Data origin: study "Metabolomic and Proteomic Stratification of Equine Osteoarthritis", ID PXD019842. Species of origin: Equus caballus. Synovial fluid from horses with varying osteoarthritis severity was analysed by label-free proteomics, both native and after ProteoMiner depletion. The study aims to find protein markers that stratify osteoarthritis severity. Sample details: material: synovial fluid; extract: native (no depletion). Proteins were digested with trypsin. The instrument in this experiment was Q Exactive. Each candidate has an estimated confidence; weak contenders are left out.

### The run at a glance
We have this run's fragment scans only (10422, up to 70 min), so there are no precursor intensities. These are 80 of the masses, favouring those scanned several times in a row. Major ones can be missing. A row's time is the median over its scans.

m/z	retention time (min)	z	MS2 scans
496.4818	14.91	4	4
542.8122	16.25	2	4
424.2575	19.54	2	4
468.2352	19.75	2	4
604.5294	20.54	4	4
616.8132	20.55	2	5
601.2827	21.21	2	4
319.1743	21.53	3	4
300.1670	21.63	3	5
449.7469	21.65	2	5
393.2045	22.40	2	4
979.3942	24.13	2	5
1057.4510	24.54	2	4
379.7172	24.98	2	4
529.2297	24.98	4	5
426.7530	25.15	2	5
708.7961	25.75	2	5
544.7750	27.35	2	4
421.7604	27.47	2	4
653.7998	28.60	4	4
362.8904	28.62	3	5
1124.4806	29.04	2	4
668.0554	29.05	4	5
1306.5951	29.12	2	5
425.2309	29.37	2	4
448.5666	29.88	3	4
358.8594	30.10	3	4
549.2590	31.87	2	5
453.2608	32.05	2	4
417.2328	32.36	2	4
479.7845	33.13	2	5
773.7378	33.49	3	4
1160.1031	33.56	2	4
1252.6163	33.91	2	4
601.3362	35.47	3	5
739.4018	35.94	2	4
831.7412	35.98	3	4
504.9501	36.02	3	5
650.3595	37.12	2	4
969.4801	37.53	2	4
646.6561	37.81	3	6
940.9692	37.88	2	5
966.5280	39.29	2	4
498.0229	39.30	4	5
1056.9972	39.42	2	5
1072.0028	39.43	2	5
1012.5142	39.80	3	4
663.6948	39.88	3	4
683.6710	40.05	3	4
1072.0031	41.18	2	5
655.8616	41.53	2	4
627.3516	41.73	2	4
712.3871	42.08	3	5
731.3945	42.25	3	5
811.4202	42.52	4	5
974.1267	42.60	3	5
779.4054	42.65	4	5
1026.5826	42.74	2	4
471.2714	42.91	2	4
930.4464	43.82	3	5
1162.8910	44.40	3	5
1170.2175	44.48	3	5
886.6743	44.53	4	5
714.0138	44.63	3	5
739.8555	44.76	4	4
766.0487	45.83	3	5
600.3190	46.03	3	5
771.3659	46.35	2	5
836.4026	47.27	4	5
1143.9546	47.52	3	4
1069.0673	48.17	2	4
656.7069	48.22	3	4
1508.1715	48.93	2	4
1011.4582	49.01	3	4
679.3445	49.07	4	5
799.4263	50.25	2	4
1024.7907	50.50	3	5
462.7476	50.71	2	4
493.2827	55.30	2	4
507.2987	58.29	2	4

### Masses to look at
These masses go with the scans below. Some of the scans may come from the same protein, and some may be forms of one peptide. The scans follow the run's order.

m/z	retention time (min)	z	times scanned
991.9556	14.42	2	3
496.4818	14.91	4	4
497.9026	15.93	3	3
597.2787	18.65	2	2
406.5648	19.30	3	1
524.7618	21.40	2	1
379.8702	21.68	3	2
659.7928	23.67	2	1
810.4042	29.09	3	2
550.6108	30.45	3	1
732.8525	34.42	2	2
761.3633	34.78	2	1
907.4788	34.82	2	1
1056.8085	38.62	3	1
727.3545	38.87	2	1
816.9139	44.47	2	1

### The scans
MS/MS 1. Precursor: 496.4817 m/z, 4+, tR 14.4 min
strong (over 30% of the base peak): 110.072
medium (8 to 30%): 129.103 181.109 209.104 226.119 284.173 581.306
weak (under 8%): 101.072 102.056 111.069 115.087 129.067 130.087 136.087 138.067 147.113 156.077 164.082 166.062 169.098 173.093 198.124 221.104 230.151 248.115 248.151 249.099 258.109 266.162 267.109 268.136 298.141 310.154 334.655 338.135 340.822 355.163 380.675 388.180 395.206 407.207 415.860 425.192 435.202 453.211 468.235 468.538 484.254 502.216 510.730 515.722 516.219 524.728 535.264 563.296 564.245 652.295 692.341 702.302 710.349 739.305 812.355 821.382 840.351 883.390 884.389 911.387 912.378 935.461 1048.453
Leading candidate: HATKDDNEHPQEPAEHK [very strong, 99%]
Fragment matches:
  147.113 y1+
  284.173 y2+
  484.254 y4+
  581.306 y5+
  710.349 y6+
  935.461 y8+
  468.235 y8++
  209.104 b2+
  310.154 b3+
  334.655 b6++
  911.387 b8+
  1048.453 b9+
  524.728 b9++
  425.192 b11+++
  129.103 y1-H2O+
  130.087 y1-NH3+
  266.162 y2-H2O+
  395.206 y3-H2O+
  563.296 y5-H2O+
  692.341 y6-H2O+
  821.382 y7-NH3+
  535.264 b5-H2O+
  268.136 b5-H2O++
  515.722 b9-H2O++
  516.219 b9-NH3++
  564.245 b10-H2O++
  181.109 a2+
  883.390 a8+
  169.098 PA internal
  173.093 AT internal
  198.124 PQ-CO internal
  226.119 PQ internal
  230.151 TK internal
  249.099 EH-H2O internal
  258.109 QE internal
  267.109 EH internal
  298.141 EPA internal
  355.163 PQE internal
  435.202 PAEH internal
  652.295 PQEPAE internal
  101.072 immonium Q
  102.056 immonium E
  110.072 immonium H
  884.389 a8+ isotope

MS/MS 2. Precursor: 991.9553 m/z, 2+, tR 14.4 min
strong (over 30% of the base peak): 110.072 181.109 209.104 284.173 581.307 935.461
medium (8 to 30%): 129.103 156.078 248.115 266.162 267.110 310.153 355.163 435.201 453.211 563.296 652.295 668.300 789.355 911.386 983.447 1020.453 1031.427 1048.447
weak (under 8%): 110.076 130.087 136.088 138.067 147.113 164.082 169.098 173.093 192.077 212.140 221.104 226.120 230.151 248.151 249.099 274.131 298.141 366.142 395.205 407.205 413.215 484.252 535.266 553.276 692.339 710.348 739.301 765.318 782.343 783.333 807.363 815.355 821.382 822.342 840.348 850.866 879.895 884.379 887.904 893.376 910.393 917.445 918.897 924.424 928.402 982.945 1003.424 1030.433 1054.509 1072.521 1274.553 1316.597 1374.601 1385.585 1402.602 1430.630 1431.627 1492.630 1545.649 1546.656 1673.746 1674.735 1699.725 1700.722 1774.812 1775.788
The same neutral mass as scan 1, in a different charge state and at about the same time. Shared peaks include scan 1's b8+, b9+, y1+, y2+, y4+, y5+, y6+ and y8+.
Leading candidate: HATKDDNEHPQEPAEHK [very strong, 99%]
Fragment matches:
  147.113 y1+
  284.173 y2+
  413.215 y3+
  484.252 y4+
  581.307 y5+
  710.348 y6+
  935.461 y8+
  1072.521 y9+
  1430.630 y12+
  1545.649 y13+
  1673.746 y14+
  1774.812 y15+
  887.904 y15++
  209.104 b2+
  310.153 b3+
  553.276 b5+
  668.300 b6+
  782.343 b7+
  911.386 b8+
  1048.447 b9+
  1402.602 b12+
  1699.725 b15+
  918.897 b16++
  129.103 y1-H2O+
  130.087 y1-NH3+
  266.162 y2-H2O+
  395.205 y3-H2O+
  563.296 y5-H2O+
  692.339 y6-H2O+
  821.382 y7-NH3+
  917.445 y8-H2O+
  1054.509 y9-H2O+
  535.266 b5-H2O+
  765.318 b7-NH3+
  893.376 b8-H2O+
  1030.433 b9-H2O+
  1031.427 b9-NH3+
  1385.585 b12-NH3+
  910.393 b16-NH3++
  181.109 a2+
  1020.453 a9+
  1374.601 a12+
  982.945 prec-H2O++
  983.447 prec-NH3++
  169.098 PA internal
  173.093 AT internal
  212.140 TK-H2O internal
  226.120 PQ internal
  230.151 TK internal
  249.099 EH-H2O internal
  267.110 EH internal
  298.141 EPA internal
  355.163 PQE internal
  435.201 PAEH internal
  652.295 PQEPAE internal
  110.072 immonium H
  1431.627 y12+ isotope
  1546.656 y13+ isotope
  1674.735 y14+ isotope
  1700.722 b15+ isotope

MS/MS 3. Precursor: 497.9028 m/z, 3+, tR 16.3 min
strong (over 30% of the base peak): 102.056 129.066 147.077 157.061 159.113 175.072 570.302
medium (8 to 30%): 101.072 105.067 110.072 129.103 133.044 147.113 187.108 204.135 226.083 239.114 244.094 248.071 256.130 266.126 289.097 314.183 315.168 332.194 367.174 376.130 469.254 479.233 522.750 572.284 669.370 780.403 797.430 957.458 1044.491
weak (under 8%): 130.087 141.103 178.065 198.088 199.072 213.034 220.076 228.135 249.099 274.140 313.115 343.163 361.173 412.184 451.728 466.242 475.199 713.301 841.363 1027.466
Leading candidate: SSSSVSC(+57.02)QVTHQGK [very strong, 99%]
Fragment matches:
  147.113 y1+
  204.135 y2+
  332.194 y3+
  469.254 y4+
  570.302 y5+
  669.370 y6+
  797.430 y7+
  957.458 y8+
  479.233 y8++
  1044.491 y9+
  522.750 y9++
  572.284 y10++
  175.072 b2+
  129.103 y1-H2O+
  130.087 y1-NH3+
  187.108 y2-NH3+
  314.183 y3-H2O+
  315.168 y3-NH3+
  780.403 y7-NH3+
  1027.466 y9-NH3+
  157.061 b2-H2O+
  244.094 b3-H2O+
  147.077 a2+
  220.076 SC(+57.02)-CO internal
  228.135 QV internal
  239.114 TH internal
  248.071 SC(+57.02) internal
  256.130 SSV-H2O internal
  266.126 HQ internal
  274.140 SSV internal
  289.097 C(+57.02)Q internal
  361.173 SSSV internal
  367.174 THQ internal
  376.130 SC(+57.02)Q internal
  466.242 QVTH internal
  475.199 VSC(+57.02)Q internal
  101.072 immonium Q
  110.072 immonium H
  133.044 immonium C(cam)

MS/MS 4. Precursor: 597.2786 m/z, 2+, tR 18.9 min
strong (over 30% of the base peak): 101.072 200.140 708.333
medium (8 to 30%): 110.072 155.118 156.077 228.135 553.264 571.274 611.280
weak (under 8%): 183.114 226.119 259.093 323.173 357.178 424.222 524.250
Leading candidate: unknown

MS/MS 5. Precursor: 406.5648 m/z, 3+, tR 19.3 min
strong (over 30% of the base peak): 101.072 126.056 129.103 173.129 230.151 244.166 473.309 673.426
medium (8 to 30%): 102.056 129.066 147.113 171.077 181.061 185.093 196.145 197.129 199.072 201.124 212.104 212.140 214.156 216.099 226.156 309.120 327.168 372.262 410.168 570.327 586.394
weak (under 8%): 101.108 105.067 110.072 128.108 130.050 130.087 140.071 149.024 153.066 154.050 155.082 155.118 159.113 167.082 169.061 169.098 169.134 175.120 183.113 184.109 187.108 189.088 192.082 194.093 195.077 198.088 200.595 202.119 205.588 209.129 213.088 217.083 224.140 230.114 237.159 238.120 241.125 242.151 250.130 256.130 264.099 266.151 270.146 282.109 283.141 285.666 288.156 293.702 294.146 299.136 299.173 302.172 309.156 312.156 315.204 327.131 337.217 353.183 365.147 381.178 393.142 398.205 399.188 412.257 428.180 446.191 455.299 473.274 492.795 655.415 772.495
Leading candidate: ESQTVSITKPK [very strong, 99%]
Fragment matches:
  147.113 y1+
  244.166 y2+
  372.262 y3+
  473.309 y4+
  237.159 y4++
  586.394 y5+
  293.702 y5++
  673.426 y6+
  337.217 y6++
  772.495 y7+
  217.083 b2+
  446.191 b4+
  129.103 y1-H2O+
  130.087 y1-NH3+
  226.156 y2-H2O+
  455.299 y4-H2O+
  655.415 y6-H2O+
  492.795 y9-NH3++
  199.072 b2-H2O+
  327.131 b3-H2O+
  428.180 b4-H2O+
  102.056 a1+
  189.088 a2+
  270.146 TVS-H2O internal
  288.156 TVS internal
  302.172 SIT internal
  101.072 immonium Q
  101.108 immonium K

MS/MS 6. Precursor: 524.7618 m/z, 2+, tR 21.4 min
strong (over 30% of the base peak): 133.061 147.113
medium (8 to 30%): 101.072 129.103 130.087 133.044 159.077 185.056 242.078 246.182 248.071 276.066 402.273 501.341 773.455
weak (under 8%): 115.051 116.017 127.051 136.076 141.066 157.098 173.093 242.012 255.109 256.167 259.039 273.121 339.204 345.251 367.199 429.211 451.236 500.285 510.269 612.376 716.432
Leading candidate: DC(+57.02)GSQVGVVK [very strong, 99%]
Fragment matches:
  147.113 y1+
  246.182 y2+
  345.251 y3+
  402.273 y4+
  501.341 y5+
  716.432 y7+
  773.455 y8+
  276.066 b2+
  129.103 y1-H2O+
  130.087 y1-NH3+
  612.376 y6-NH3+
  248.071 a2+
  255.109 GSQ-H2O internal
  256.167 VGV internal
  273.121 GSQ internal
  101.072 immonium Q
  133.044 immonium C(cam)

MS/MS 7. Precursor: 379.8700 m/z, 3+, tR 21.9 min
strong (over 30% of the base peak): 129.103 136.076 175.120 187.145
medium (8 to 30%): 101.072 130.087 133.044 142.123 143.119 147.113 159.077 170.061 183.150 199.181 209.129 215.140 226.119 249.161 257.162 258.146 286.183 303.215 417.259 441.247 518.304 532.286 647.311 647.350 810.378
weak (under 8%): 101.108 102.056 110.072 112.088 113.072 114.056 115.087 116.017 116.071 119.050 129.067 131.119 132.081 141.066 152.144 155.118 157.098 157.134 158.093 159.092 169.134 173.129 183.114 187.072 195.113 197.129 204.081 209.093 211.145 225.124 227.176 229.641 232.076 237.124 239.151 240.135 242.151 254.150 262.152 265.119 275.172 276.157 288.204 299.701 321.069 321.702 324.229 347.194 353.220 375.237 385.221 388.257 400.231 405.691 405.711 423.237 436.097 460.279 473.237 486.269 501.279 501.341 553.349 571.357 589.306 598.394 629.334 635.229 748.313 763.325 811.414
Leading candidate: TLIYGD(+57.02)DKR [weak, 50%]; alternatively TLIYGDD(+57.02)KR [very weak, 15%]
Fragment matches under the best match:
  175.120 y1+
  303.215 y2+
  647.311 y5+
  810.378 y6+
  405.691 y6++
  215.140 b2+
  158.093 y1-NH3+
  400.231 y3-H2O+
  197.129 b2-H2O+
  473.237 b8-H2O++
  187.145 a2+
  101.108 immonium K
  112.088 immonium R-NH3
  136.076 immonium Y

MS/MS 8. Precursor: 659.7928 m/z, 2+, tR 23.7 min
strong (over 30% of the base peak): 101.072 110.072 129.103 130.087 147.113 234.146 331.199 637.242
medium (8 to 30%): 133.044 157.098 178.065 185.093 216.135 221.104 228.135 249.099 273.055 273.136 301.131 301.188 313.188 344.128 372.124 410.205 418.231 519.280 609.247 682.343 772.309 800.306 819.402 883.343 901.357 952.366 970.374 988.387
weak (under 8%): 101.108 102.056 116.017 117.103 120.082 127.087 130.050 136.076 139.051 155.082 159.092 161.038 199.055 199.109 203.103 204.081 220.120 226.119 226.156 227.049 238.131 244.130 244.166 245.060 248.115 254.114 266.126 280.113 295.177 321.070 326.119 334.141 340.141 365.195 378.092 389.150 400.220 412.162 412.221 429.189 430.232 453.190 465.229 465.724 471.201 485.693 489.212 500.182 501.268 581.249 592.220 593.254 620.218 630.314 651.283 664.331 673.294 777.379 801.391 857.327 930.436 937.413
Leading candidate: C(+57.02)EVQ(-17.03)HYTSPSK [moderate, 75%]
Fragment matches:
  147.113 y1+
  234.146 y2+
  331.199 y3+
  418.231 y4+
  519.280 y5+
  682.343 y6+
  819.402 y7+
  410.205 y7++
  930.436 y8+
  465.724 y8++
  389.150 b3+
  500.182 b4+
  637.242 b5+
  800.306 b6+
  901.357 b7+
  988.387 b8+
  129.103 y1-H2O+
  130.087 y1-NH3+
  216.135 y2-H2O+
  313.188 y3-H2O+
  400.220 y4-H2O+
  501.268 y5-H2O+
  664.331 y6-H2O+
  801.391 y7-H2O+
  620.218 b5-NH3+
  883.343 b7-H2O+
  970.374 b8-H2O+
  485.693 b8-H2O++
  133.044 a1+
  609.247 a5+
  772.309 a6+
  651.283 prec-NH3++
  157.098 SP-CO internal
  185.093 SP internal
  221.104 Q(-17.03)H-CO internal
  249.099 Q(-17.03)H internal
  273.136 HY-CO internal
  301.131 HY internal
  412.162 Q(-17.03)HY internal
  489.212 HYTS internal
  101.108 immonium K
  102.056 immonium E
  110.072 immonium H
  136.076 immonium Y

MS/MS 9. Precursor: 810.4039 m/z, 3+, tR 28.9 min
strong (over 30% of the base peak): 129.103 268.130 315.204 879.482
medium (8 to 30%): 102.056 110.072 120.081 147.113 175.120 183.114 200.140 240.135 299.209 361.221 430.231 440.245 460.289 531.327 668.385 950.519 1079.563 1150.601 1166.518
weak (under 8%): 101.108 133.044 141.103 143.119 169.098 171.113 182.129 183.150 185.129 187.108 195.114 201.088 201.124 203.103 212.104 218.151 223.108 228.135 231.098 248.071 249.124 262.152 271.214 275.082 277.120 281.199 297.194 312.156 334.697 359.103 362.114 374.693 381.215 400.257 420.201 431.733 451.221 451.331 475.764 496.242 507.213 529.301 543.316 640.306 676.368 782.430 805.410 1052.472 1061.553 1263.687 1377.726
Leading candidate: KAVTEFESC(+57.02)NLAEAPNHAVVSR [very strong, 99%]
Fragment matches:
  175.120 y1+
  262.152 y2+
  361.221 y3+
  460.289 y4+
  531.327 y5+
  668.385 y6+
  334.697 y6++
  782.430 y7+
  879.482 y8+
  440.245 y8++
  950.519 y9+
  475.764 y9++
  1079.563 y10+
  1150.601 y11+
  1263.687 y12+
  1377.726 y13+
  200.140 b2+
  299.209 b3+
  400.257 b4+
  529.301 b5+
  676.368 b6+
  805.410 b7+
  1052.472 b9+
  1166.518 b10+
  640.306 b11++
  431.733 y8-NH3++
  1061.553 y10-H2O+
  182.129 b2-H2O+
  183.114 b2-NH3+
  281.199 b3-H2O+
  141.103 b3-H2O++
  101.108 a1+
  271.214 a3+
  143.119 AV-CO internal
  169.098 AP internal
  171.113 AV internal
  185.129 LA internal
  187.108 VS internal
  201.088 AE internal
  201.124 VT internal
  203.103 TE-CO internal
  212.104 PN internal
  228.135 NL internal
  231.098 TE internal
  248.071 SC(+57.02) internal
  249.124 EF-CO internal
  275.082 C(+57.02)N internal
  277.120 EF internal
  362.114 SC(+57.02)N internal
  420.201 APNH internal
  507.213 TEFE internal
  102.056 immonium E
  110.072 immonium H
  120.081 immonium F
  133.044 immonium C(cam)

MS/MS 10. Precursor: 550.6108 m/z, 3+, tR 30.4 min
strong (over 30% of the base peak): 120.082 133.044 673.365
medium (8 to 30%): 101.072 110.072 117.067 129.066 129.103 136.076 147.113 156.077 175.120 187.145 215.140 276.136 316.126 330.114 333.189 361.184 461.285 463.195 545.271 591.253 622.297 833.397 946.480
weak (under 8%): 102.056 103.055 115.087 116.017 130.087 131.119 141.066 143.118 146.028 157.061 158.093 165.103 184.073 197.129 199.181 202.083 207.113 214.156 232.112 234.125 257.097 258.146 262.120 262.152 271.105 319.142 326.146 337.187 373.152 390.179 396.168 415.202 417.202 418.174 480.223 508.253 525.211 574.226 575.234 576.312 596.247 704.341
Leading candidate: (+57.02)-SGNFQLLC(+57.02)PDGTRK [moderate, 75%]
Fragment matches:
  147.113 y1+
  461.285 y4+
  576.312 y5+
  673.365 y6+
  337.187 y6++
  833.397 y7+
  417.202 y7++
  946.480 y8+
  202.083 b2+
  316.126 b3+
  463.195 b4+
  591.253 b5+
  704.341 b6+
  129.103 y1-H2O+
  130.087 y1-NH3+
  184.073 b2-H2O+
  574.226 b5-NH3+
  117.067 a1+
  234.125 NF-CO internal
  262.120 NF internal
  276.136 FQ internal
  319.142 GNF internal
  390.179 NFQ internal
  101.072 immonium Q
  120.082 immonium F
  133.044 immonium C(cam)

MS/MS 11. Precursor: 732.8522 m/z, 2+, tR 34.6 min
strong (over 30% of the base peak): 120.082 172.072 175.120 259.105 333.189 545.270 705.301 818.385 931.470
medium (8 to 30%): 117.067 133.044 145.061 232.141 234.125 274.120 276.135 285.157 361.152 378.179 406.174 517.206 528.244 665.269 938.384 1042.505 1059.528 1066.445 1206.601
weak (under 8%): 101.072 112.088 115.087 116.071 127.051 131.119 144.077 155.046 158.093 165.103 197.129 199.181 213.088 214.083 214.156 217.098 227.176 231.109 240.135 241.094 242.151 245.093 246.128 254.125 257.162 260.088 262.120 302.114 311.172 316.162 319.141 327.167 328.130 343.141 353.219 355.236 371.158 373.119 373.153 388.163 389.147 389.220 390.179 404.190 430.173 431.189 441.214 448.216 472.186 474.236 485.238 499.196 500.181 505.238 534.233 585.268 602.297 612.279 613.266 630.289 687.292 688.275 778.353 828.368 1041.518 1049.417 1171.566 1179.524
Leading candidate: SGNFQLLC(+57.02)PDGTR [very strong, 99%]
Fragment matches:
  175.120 y1+
  333.189 y3+
  448.216 y4+
  545.270 y5+
  705.301 y6+
  818.385 y7+
  931.470 y8+
  1059.528 y9+
  1206.601 y10+
  145.061 b2+
  259.105 b3+
  406.174 b4+
  534.233 b5+
  158.093 y1-NH3+
  316.162 y3-NH3+
  431.189 y4-NH3+
  528.244 y5-NH3+
  687.292 y6-H2O+
  688.275 y6-NH3+
  1041.518 y9-H2O+
  1042.505 y9-NH3+
  127.051 b2-H2O+
  241.094 b3-H2O+
  388.163 b4-H2O+
  389.147 b4-NH3+
  517.206 b5-NH3+
  630.289 b6-NH3+
  117.067 a2+
  231.109 a3+
  378.179 a4+
  144.077 GN-CO internal
  172.072 GN internal
  199.181 LL-CO internal
  213.088 PD internal
  214.156 QL-CO internal
  227.176 LL internal
  234.125 NF-CO internal
  242.151 QL internal
  246.128 LC(+57.02)-CO internal
  262.120 NF internal
  274.120 LC(+57.02) internal
  276.135 FQ internal
  319.141 GNF internal
  355.236 QLL internal
  371.158 PDGT internal
  373.119 C(+57.02)PD internal
  389.220 FQL internal
  390.179 NFQ internal
  101.072 immonium Q
  112.088 immonium R-NH3
  120.082 immonium F
  133.044 immonium C(cam)

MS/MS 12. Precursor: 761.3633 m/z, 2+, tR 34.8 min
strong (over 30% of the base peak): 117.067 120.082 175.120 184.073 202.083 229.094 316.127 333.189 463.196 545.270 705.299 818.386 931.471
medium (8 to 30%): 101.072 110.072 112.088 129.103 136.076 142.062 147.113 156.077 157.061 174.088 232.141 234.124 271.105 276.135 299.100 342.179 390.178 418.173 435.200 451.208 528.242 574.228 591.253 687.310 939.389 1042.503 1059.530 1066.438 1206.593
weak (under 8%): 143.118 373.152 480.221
Relative to scan 11, the neutral mass is about 57.02 Da heavier. Shared peaks include scan 11's y1+, y3+, y5+, y6+, y7+, y8+, y9+ and y10+. Shifted by that mass: that scan's b2+ to 202.083, b3+ to 316.127, b4+ to 463.196, b5+ to 591.253.
Leading candidate: (+57.02)-SGNFQLLC(+57.02)PDGTR [moderate, 70%]
Fragment matches:
  175.120 y1+
  333.189 y3+
  545.270 y5+
  705.299 y6+
  818.386 y7+
  931.471 y8+
  1059.530 y9+
  1206.593 y10+
  202.083 b2+
  316.127 b3+
  463.196 b4+
  591.253 b5+
  528.242 y5-NH3+
  1042.503 y9-NH3+
  184.073 b2-H2O+
  299.100 b3-NH3+
  574.228 b5-NH3+
  687.310 b6-NH3+
  117.067 a1+
  174.088 a2+
  435.200 a4+
  276.135 FQ internal
  390.178 NFQ internal
  101.072 immonium Q
  112.088 immonium R-NH3
  120.082 immonium F

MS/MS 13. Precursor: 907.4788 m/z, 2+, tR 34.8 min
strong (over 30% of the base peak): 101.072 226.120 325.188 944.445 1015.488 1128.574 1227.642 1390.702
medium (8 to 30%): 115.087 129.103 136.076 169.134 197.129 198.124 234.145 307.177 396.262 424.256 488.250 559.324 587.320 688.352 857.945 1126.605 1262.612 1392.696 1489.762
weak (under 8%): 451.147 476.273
Leading candidate: unknown

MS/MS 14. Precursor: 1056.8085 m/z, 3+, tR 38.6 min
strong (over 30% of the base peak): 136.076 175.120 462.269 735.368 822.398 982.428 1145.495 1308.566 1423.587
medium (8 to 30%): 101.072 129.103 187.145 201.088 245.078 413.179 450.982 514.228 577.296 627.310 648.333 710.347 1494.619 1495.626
Leading candidate: SGNTATLTISGVQAEDEADYYC(+57.02)SSADSSLR [strong, 90%]
Fragment matches:
  175.120 y1+
  462.269 y4+
  577.296 y5+
  648.333 y6+
  735.368 y7+
  822.398 y8+
  982.428 y9+
  1145.495 y10+
  1308.566 y11+
  1423.587 y12+
  1494.619 y13+
  413.179 b5-H2O+
  514.228 b6-H2O+
  627.310 b7-H2O+
  201.088 AE internal
  245.078 ED internal
  101.072 immonium Q
  136.076 immonium Y
  1495.626 y13+ isotope

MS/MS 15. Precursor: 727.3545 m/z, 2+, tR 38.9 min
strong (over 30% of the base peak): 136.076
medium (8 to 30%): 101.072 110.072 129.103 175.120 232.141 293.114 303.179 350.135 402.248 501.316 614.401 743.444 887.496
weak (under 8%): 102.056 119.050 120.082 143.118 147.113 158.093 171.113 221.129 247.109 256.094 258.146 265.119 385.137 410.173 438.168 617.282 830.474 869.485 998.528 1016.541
Leading candidate: (-17.03)-QYYEGSEIVVAGR [very strong, 99%]
Fragment matches:
  175.120 y1+
  232.141 y2+
  303.179 y3+
  402.248 y4+
  501.316 y5+
  614.401 y6+
  743.444 y7+
  830.474 y8+
  887.496 y9+
  1016.541 y10+
  438.168 b3+
  158.093 y1-NH3+
  869.485 y9-H2O+
  998.528 y10-H2O+
  247.109 a2+
  410.173 a3+
  143.118 VA-CO internal
  171.113 VA internal
  265.119 YE-CO internal
  293.114 YE internal
  350.135 YEG internal
  101.072 immonium Q
  102.056 immonium E
  136.076 immonium Y

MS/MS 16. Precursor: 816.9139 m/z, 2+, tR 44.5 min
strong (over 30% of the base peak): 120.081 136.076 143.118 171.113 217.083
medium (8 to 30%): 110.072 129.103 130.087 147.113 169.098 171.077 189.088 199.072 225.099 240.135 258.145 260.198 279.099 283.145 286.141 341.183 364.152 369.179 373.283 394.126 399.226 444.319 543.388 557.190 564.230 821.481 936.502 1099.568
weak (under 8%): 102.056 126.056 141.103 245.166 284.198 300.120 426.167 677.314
Leading candidate: GISEFYDYDVALIK [very strong, 99%]
Fragment matches:
  147.113 y1+
  260.198 y2+
  373.283 y3+
  444.319 y4+
  543.388 y5+
  821.481 y7+
  936.502 y8+
  1099.568 y9+
  171.113 b2+
  258.145 b3+
  129.103 y1-H2O+
  130.087 y1-NH3+
  240.135 b3-H2O+
  369.179 b4-H2O+
  143.118 a2+
  189.088 SE-CO internal
  199.072 SE-H2O internal
  217.083 SE internal
  279.099 YD internal
  284.198 VAL internal
  286.141 DVA internal
  364.152 SEF internal
  394.126 DYD internal
  399.226 DVAL internal
  426.167 FYD internal
  557.190 YDYD internal
  102.056 immonium E
  120.081 immonium F
  136.076 immonium Y

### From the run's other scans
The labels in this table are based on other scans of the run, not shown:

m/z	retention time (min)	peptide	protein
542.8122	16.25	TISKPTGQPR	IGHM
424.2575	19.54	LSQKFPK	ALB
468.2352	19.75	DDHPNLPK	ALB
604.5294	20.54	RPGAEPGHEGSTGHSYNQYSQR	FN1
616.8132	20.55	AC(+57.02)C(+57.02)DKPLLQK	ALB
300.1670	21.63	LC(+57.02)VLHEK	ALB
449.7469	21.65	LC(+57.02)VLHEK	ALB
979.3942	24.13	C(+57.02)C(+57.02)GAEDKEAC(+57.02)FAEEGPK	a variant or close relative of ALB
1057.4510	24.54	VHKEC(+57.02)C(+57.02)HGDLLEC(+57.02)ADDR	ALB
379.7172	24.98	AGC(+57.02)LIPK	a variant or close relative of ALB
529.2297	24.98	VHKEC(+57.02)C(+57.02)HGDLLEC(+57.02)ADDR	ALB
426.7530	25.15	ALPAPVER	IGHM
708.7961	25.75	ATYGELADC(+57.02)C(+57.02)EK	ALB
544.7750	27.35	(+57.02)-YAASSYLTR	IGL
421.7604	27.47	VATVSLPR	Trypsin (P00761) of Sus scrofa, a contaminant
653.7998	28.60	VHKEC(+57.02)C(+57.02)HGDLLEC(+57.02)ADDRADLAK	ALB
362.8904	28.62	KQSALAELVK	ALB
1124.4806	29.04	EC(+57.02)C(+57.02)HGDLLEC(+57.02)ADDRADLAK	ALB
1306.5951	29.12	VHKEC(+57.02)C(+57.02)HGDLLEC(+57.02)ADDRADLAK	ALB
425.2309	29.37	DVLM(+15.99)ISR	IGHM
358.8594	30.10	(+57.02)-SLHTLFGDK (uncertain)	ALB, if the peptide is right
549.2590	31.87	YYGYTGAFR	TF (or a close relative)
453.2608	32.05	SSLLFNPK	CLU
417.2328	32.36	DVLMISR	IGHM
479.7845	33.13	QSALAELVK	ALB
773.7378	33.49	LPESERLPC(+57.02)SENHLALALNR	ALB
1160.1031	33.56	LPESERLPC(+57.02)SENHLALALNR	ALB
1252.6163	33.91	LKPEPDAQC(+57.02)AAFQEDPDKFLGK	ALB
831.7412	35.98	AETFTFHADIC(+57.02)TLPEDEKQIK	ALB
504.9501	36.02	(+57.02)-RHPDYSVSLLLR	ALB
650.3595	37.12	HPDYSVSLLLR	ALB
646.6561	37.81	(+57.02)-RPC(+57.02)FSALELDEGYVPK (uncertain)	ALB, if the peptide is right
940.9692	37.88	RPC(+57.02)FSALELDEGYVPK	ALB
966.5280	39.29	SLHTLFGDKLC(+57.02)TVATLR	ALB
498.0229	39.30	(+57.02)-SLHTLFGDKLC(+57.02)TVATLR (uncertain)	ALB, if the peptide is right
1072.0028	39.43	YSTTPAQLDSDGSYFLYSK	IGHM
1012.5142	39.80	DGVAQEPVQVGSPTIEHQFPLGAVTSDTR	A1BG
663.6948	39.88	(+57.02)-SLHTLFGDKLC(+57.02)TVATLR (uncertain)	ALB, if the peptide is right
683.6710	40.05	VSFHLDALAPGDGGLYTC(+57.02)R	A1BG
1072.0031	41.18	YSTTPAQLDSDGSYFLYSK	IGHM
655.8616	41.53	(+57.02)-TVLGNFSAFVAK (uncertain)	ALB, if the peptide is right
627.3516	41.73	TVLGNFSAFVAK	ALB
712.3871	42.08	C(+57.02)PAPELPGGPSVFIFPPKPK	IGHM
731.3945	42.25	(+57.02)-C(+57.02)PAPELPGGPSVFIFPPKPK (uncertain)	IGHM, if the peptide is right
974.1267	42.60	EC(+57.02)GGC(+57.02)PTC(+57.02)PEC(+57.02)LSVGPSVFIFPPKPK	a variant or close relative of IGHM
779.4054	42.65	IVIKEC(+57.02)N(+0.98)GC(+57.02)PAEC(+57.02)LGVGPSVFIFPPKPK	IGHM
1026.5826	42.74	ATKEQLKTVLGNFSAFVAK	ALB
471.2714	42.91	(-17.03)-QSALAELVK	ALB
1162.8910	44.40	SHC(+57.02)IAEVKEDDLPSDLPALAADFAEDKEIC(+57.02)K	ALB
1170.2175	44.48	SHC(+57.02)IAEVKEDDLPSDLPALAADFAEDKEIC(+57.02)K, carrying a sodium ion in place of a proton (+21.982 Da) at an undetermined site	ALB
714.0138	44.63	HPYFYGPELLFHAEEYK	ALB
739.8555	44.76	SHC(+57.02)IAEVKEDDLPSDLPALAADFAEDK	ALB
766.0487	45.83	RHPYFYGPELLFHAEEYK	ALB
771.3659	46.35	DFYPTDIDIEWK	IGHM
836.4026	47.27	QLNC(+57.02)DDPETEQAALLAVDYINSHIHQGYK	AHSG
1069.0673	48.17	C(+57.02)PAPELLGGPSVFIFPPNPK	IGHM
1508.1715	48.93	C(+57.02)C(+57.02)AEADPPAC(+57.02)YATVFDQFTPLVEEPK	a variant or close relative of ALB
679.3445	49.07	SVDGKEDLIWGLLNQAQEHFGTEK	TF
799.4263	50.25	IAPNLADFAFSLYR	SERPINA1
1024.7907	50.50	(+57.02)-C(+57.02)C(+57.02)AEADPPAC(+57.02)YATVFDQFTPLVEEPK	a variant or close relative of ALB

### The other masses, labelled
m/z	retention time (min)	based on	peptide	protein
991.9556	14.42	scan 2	HATKDDNEHPQEPAEHK	SERPINA1
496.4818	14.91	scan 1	HATKDDNEHPQEPAEHK	SERPINA1
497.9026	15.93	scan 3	SSSSVSC(+57.02)QVTHQGK	IGL
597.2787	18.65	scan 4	not assigned	-
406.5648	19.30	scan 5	ESQTVSITKPK	Ig-like domain-containing protein (A0A9L0SDG9)
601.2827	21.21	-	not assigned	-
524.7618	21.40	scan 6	DC(+57.02)GSQVGVVK	NPC2
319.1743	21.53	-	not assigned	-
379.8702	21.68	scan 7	TLIYGD(+57.02)DKR (uncertain)	IGL (or a close relative), if the peptide is right
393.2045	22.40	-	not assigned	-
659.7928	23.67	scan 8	C(+57.02)EVQ(-17.03)HYTSPSK (uncertain)	Ig-like domain-containing protein (A0A9L0SDG9), if the peptide is right
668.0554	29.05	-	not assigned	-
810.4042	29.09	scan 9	KAVTEFESC(+57.02)NLAEAPNHAVVSR	Transferrin (O97973)
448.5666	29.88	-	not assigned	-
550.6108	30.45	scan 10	(+57.02)-SGNFQLLC(+57.02)PDGTRK (uncertain)	Transferrin (O97973), if the peptide is right
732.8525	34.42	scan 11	SGNFQLLC(+57.02)PDGTR	Transferrin (O97973)
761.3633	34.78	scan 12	(+57.02)-SGNFQLLC(+57.02)PDGTR (uncertain)	Transferrin (O97973), if the peptide is right
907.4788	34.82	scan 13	not assigned	-
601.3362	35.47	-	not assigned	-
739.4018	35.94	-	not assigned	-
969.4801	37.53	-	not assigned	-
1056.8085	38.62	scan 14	SGNTATLTISGVQAEDEADYYC(+57.02)SSADSSLR	a variant or close relative of IGL
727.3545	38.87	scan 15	(-17.03)-QYYEGSEIVVAGR	ITIH1
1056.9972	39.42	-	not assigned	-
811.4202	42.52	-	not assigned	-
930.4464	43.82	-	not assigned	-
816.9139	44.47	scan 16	GISEFYDYDVALIK	CFB
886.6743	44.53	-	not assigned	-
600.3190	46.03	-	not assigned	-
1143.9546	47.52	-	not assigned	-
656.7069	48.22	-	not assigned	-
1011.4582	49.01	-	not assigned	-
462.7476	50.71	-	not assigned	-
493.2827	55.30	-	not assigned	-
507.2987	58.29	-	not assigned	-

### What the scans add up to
- Scans 9 and 11: 2 peptides of Transferrin (O97973). These scans cover residues 12-46 of its 61 residues. Scans 10 and 12 may belong here too.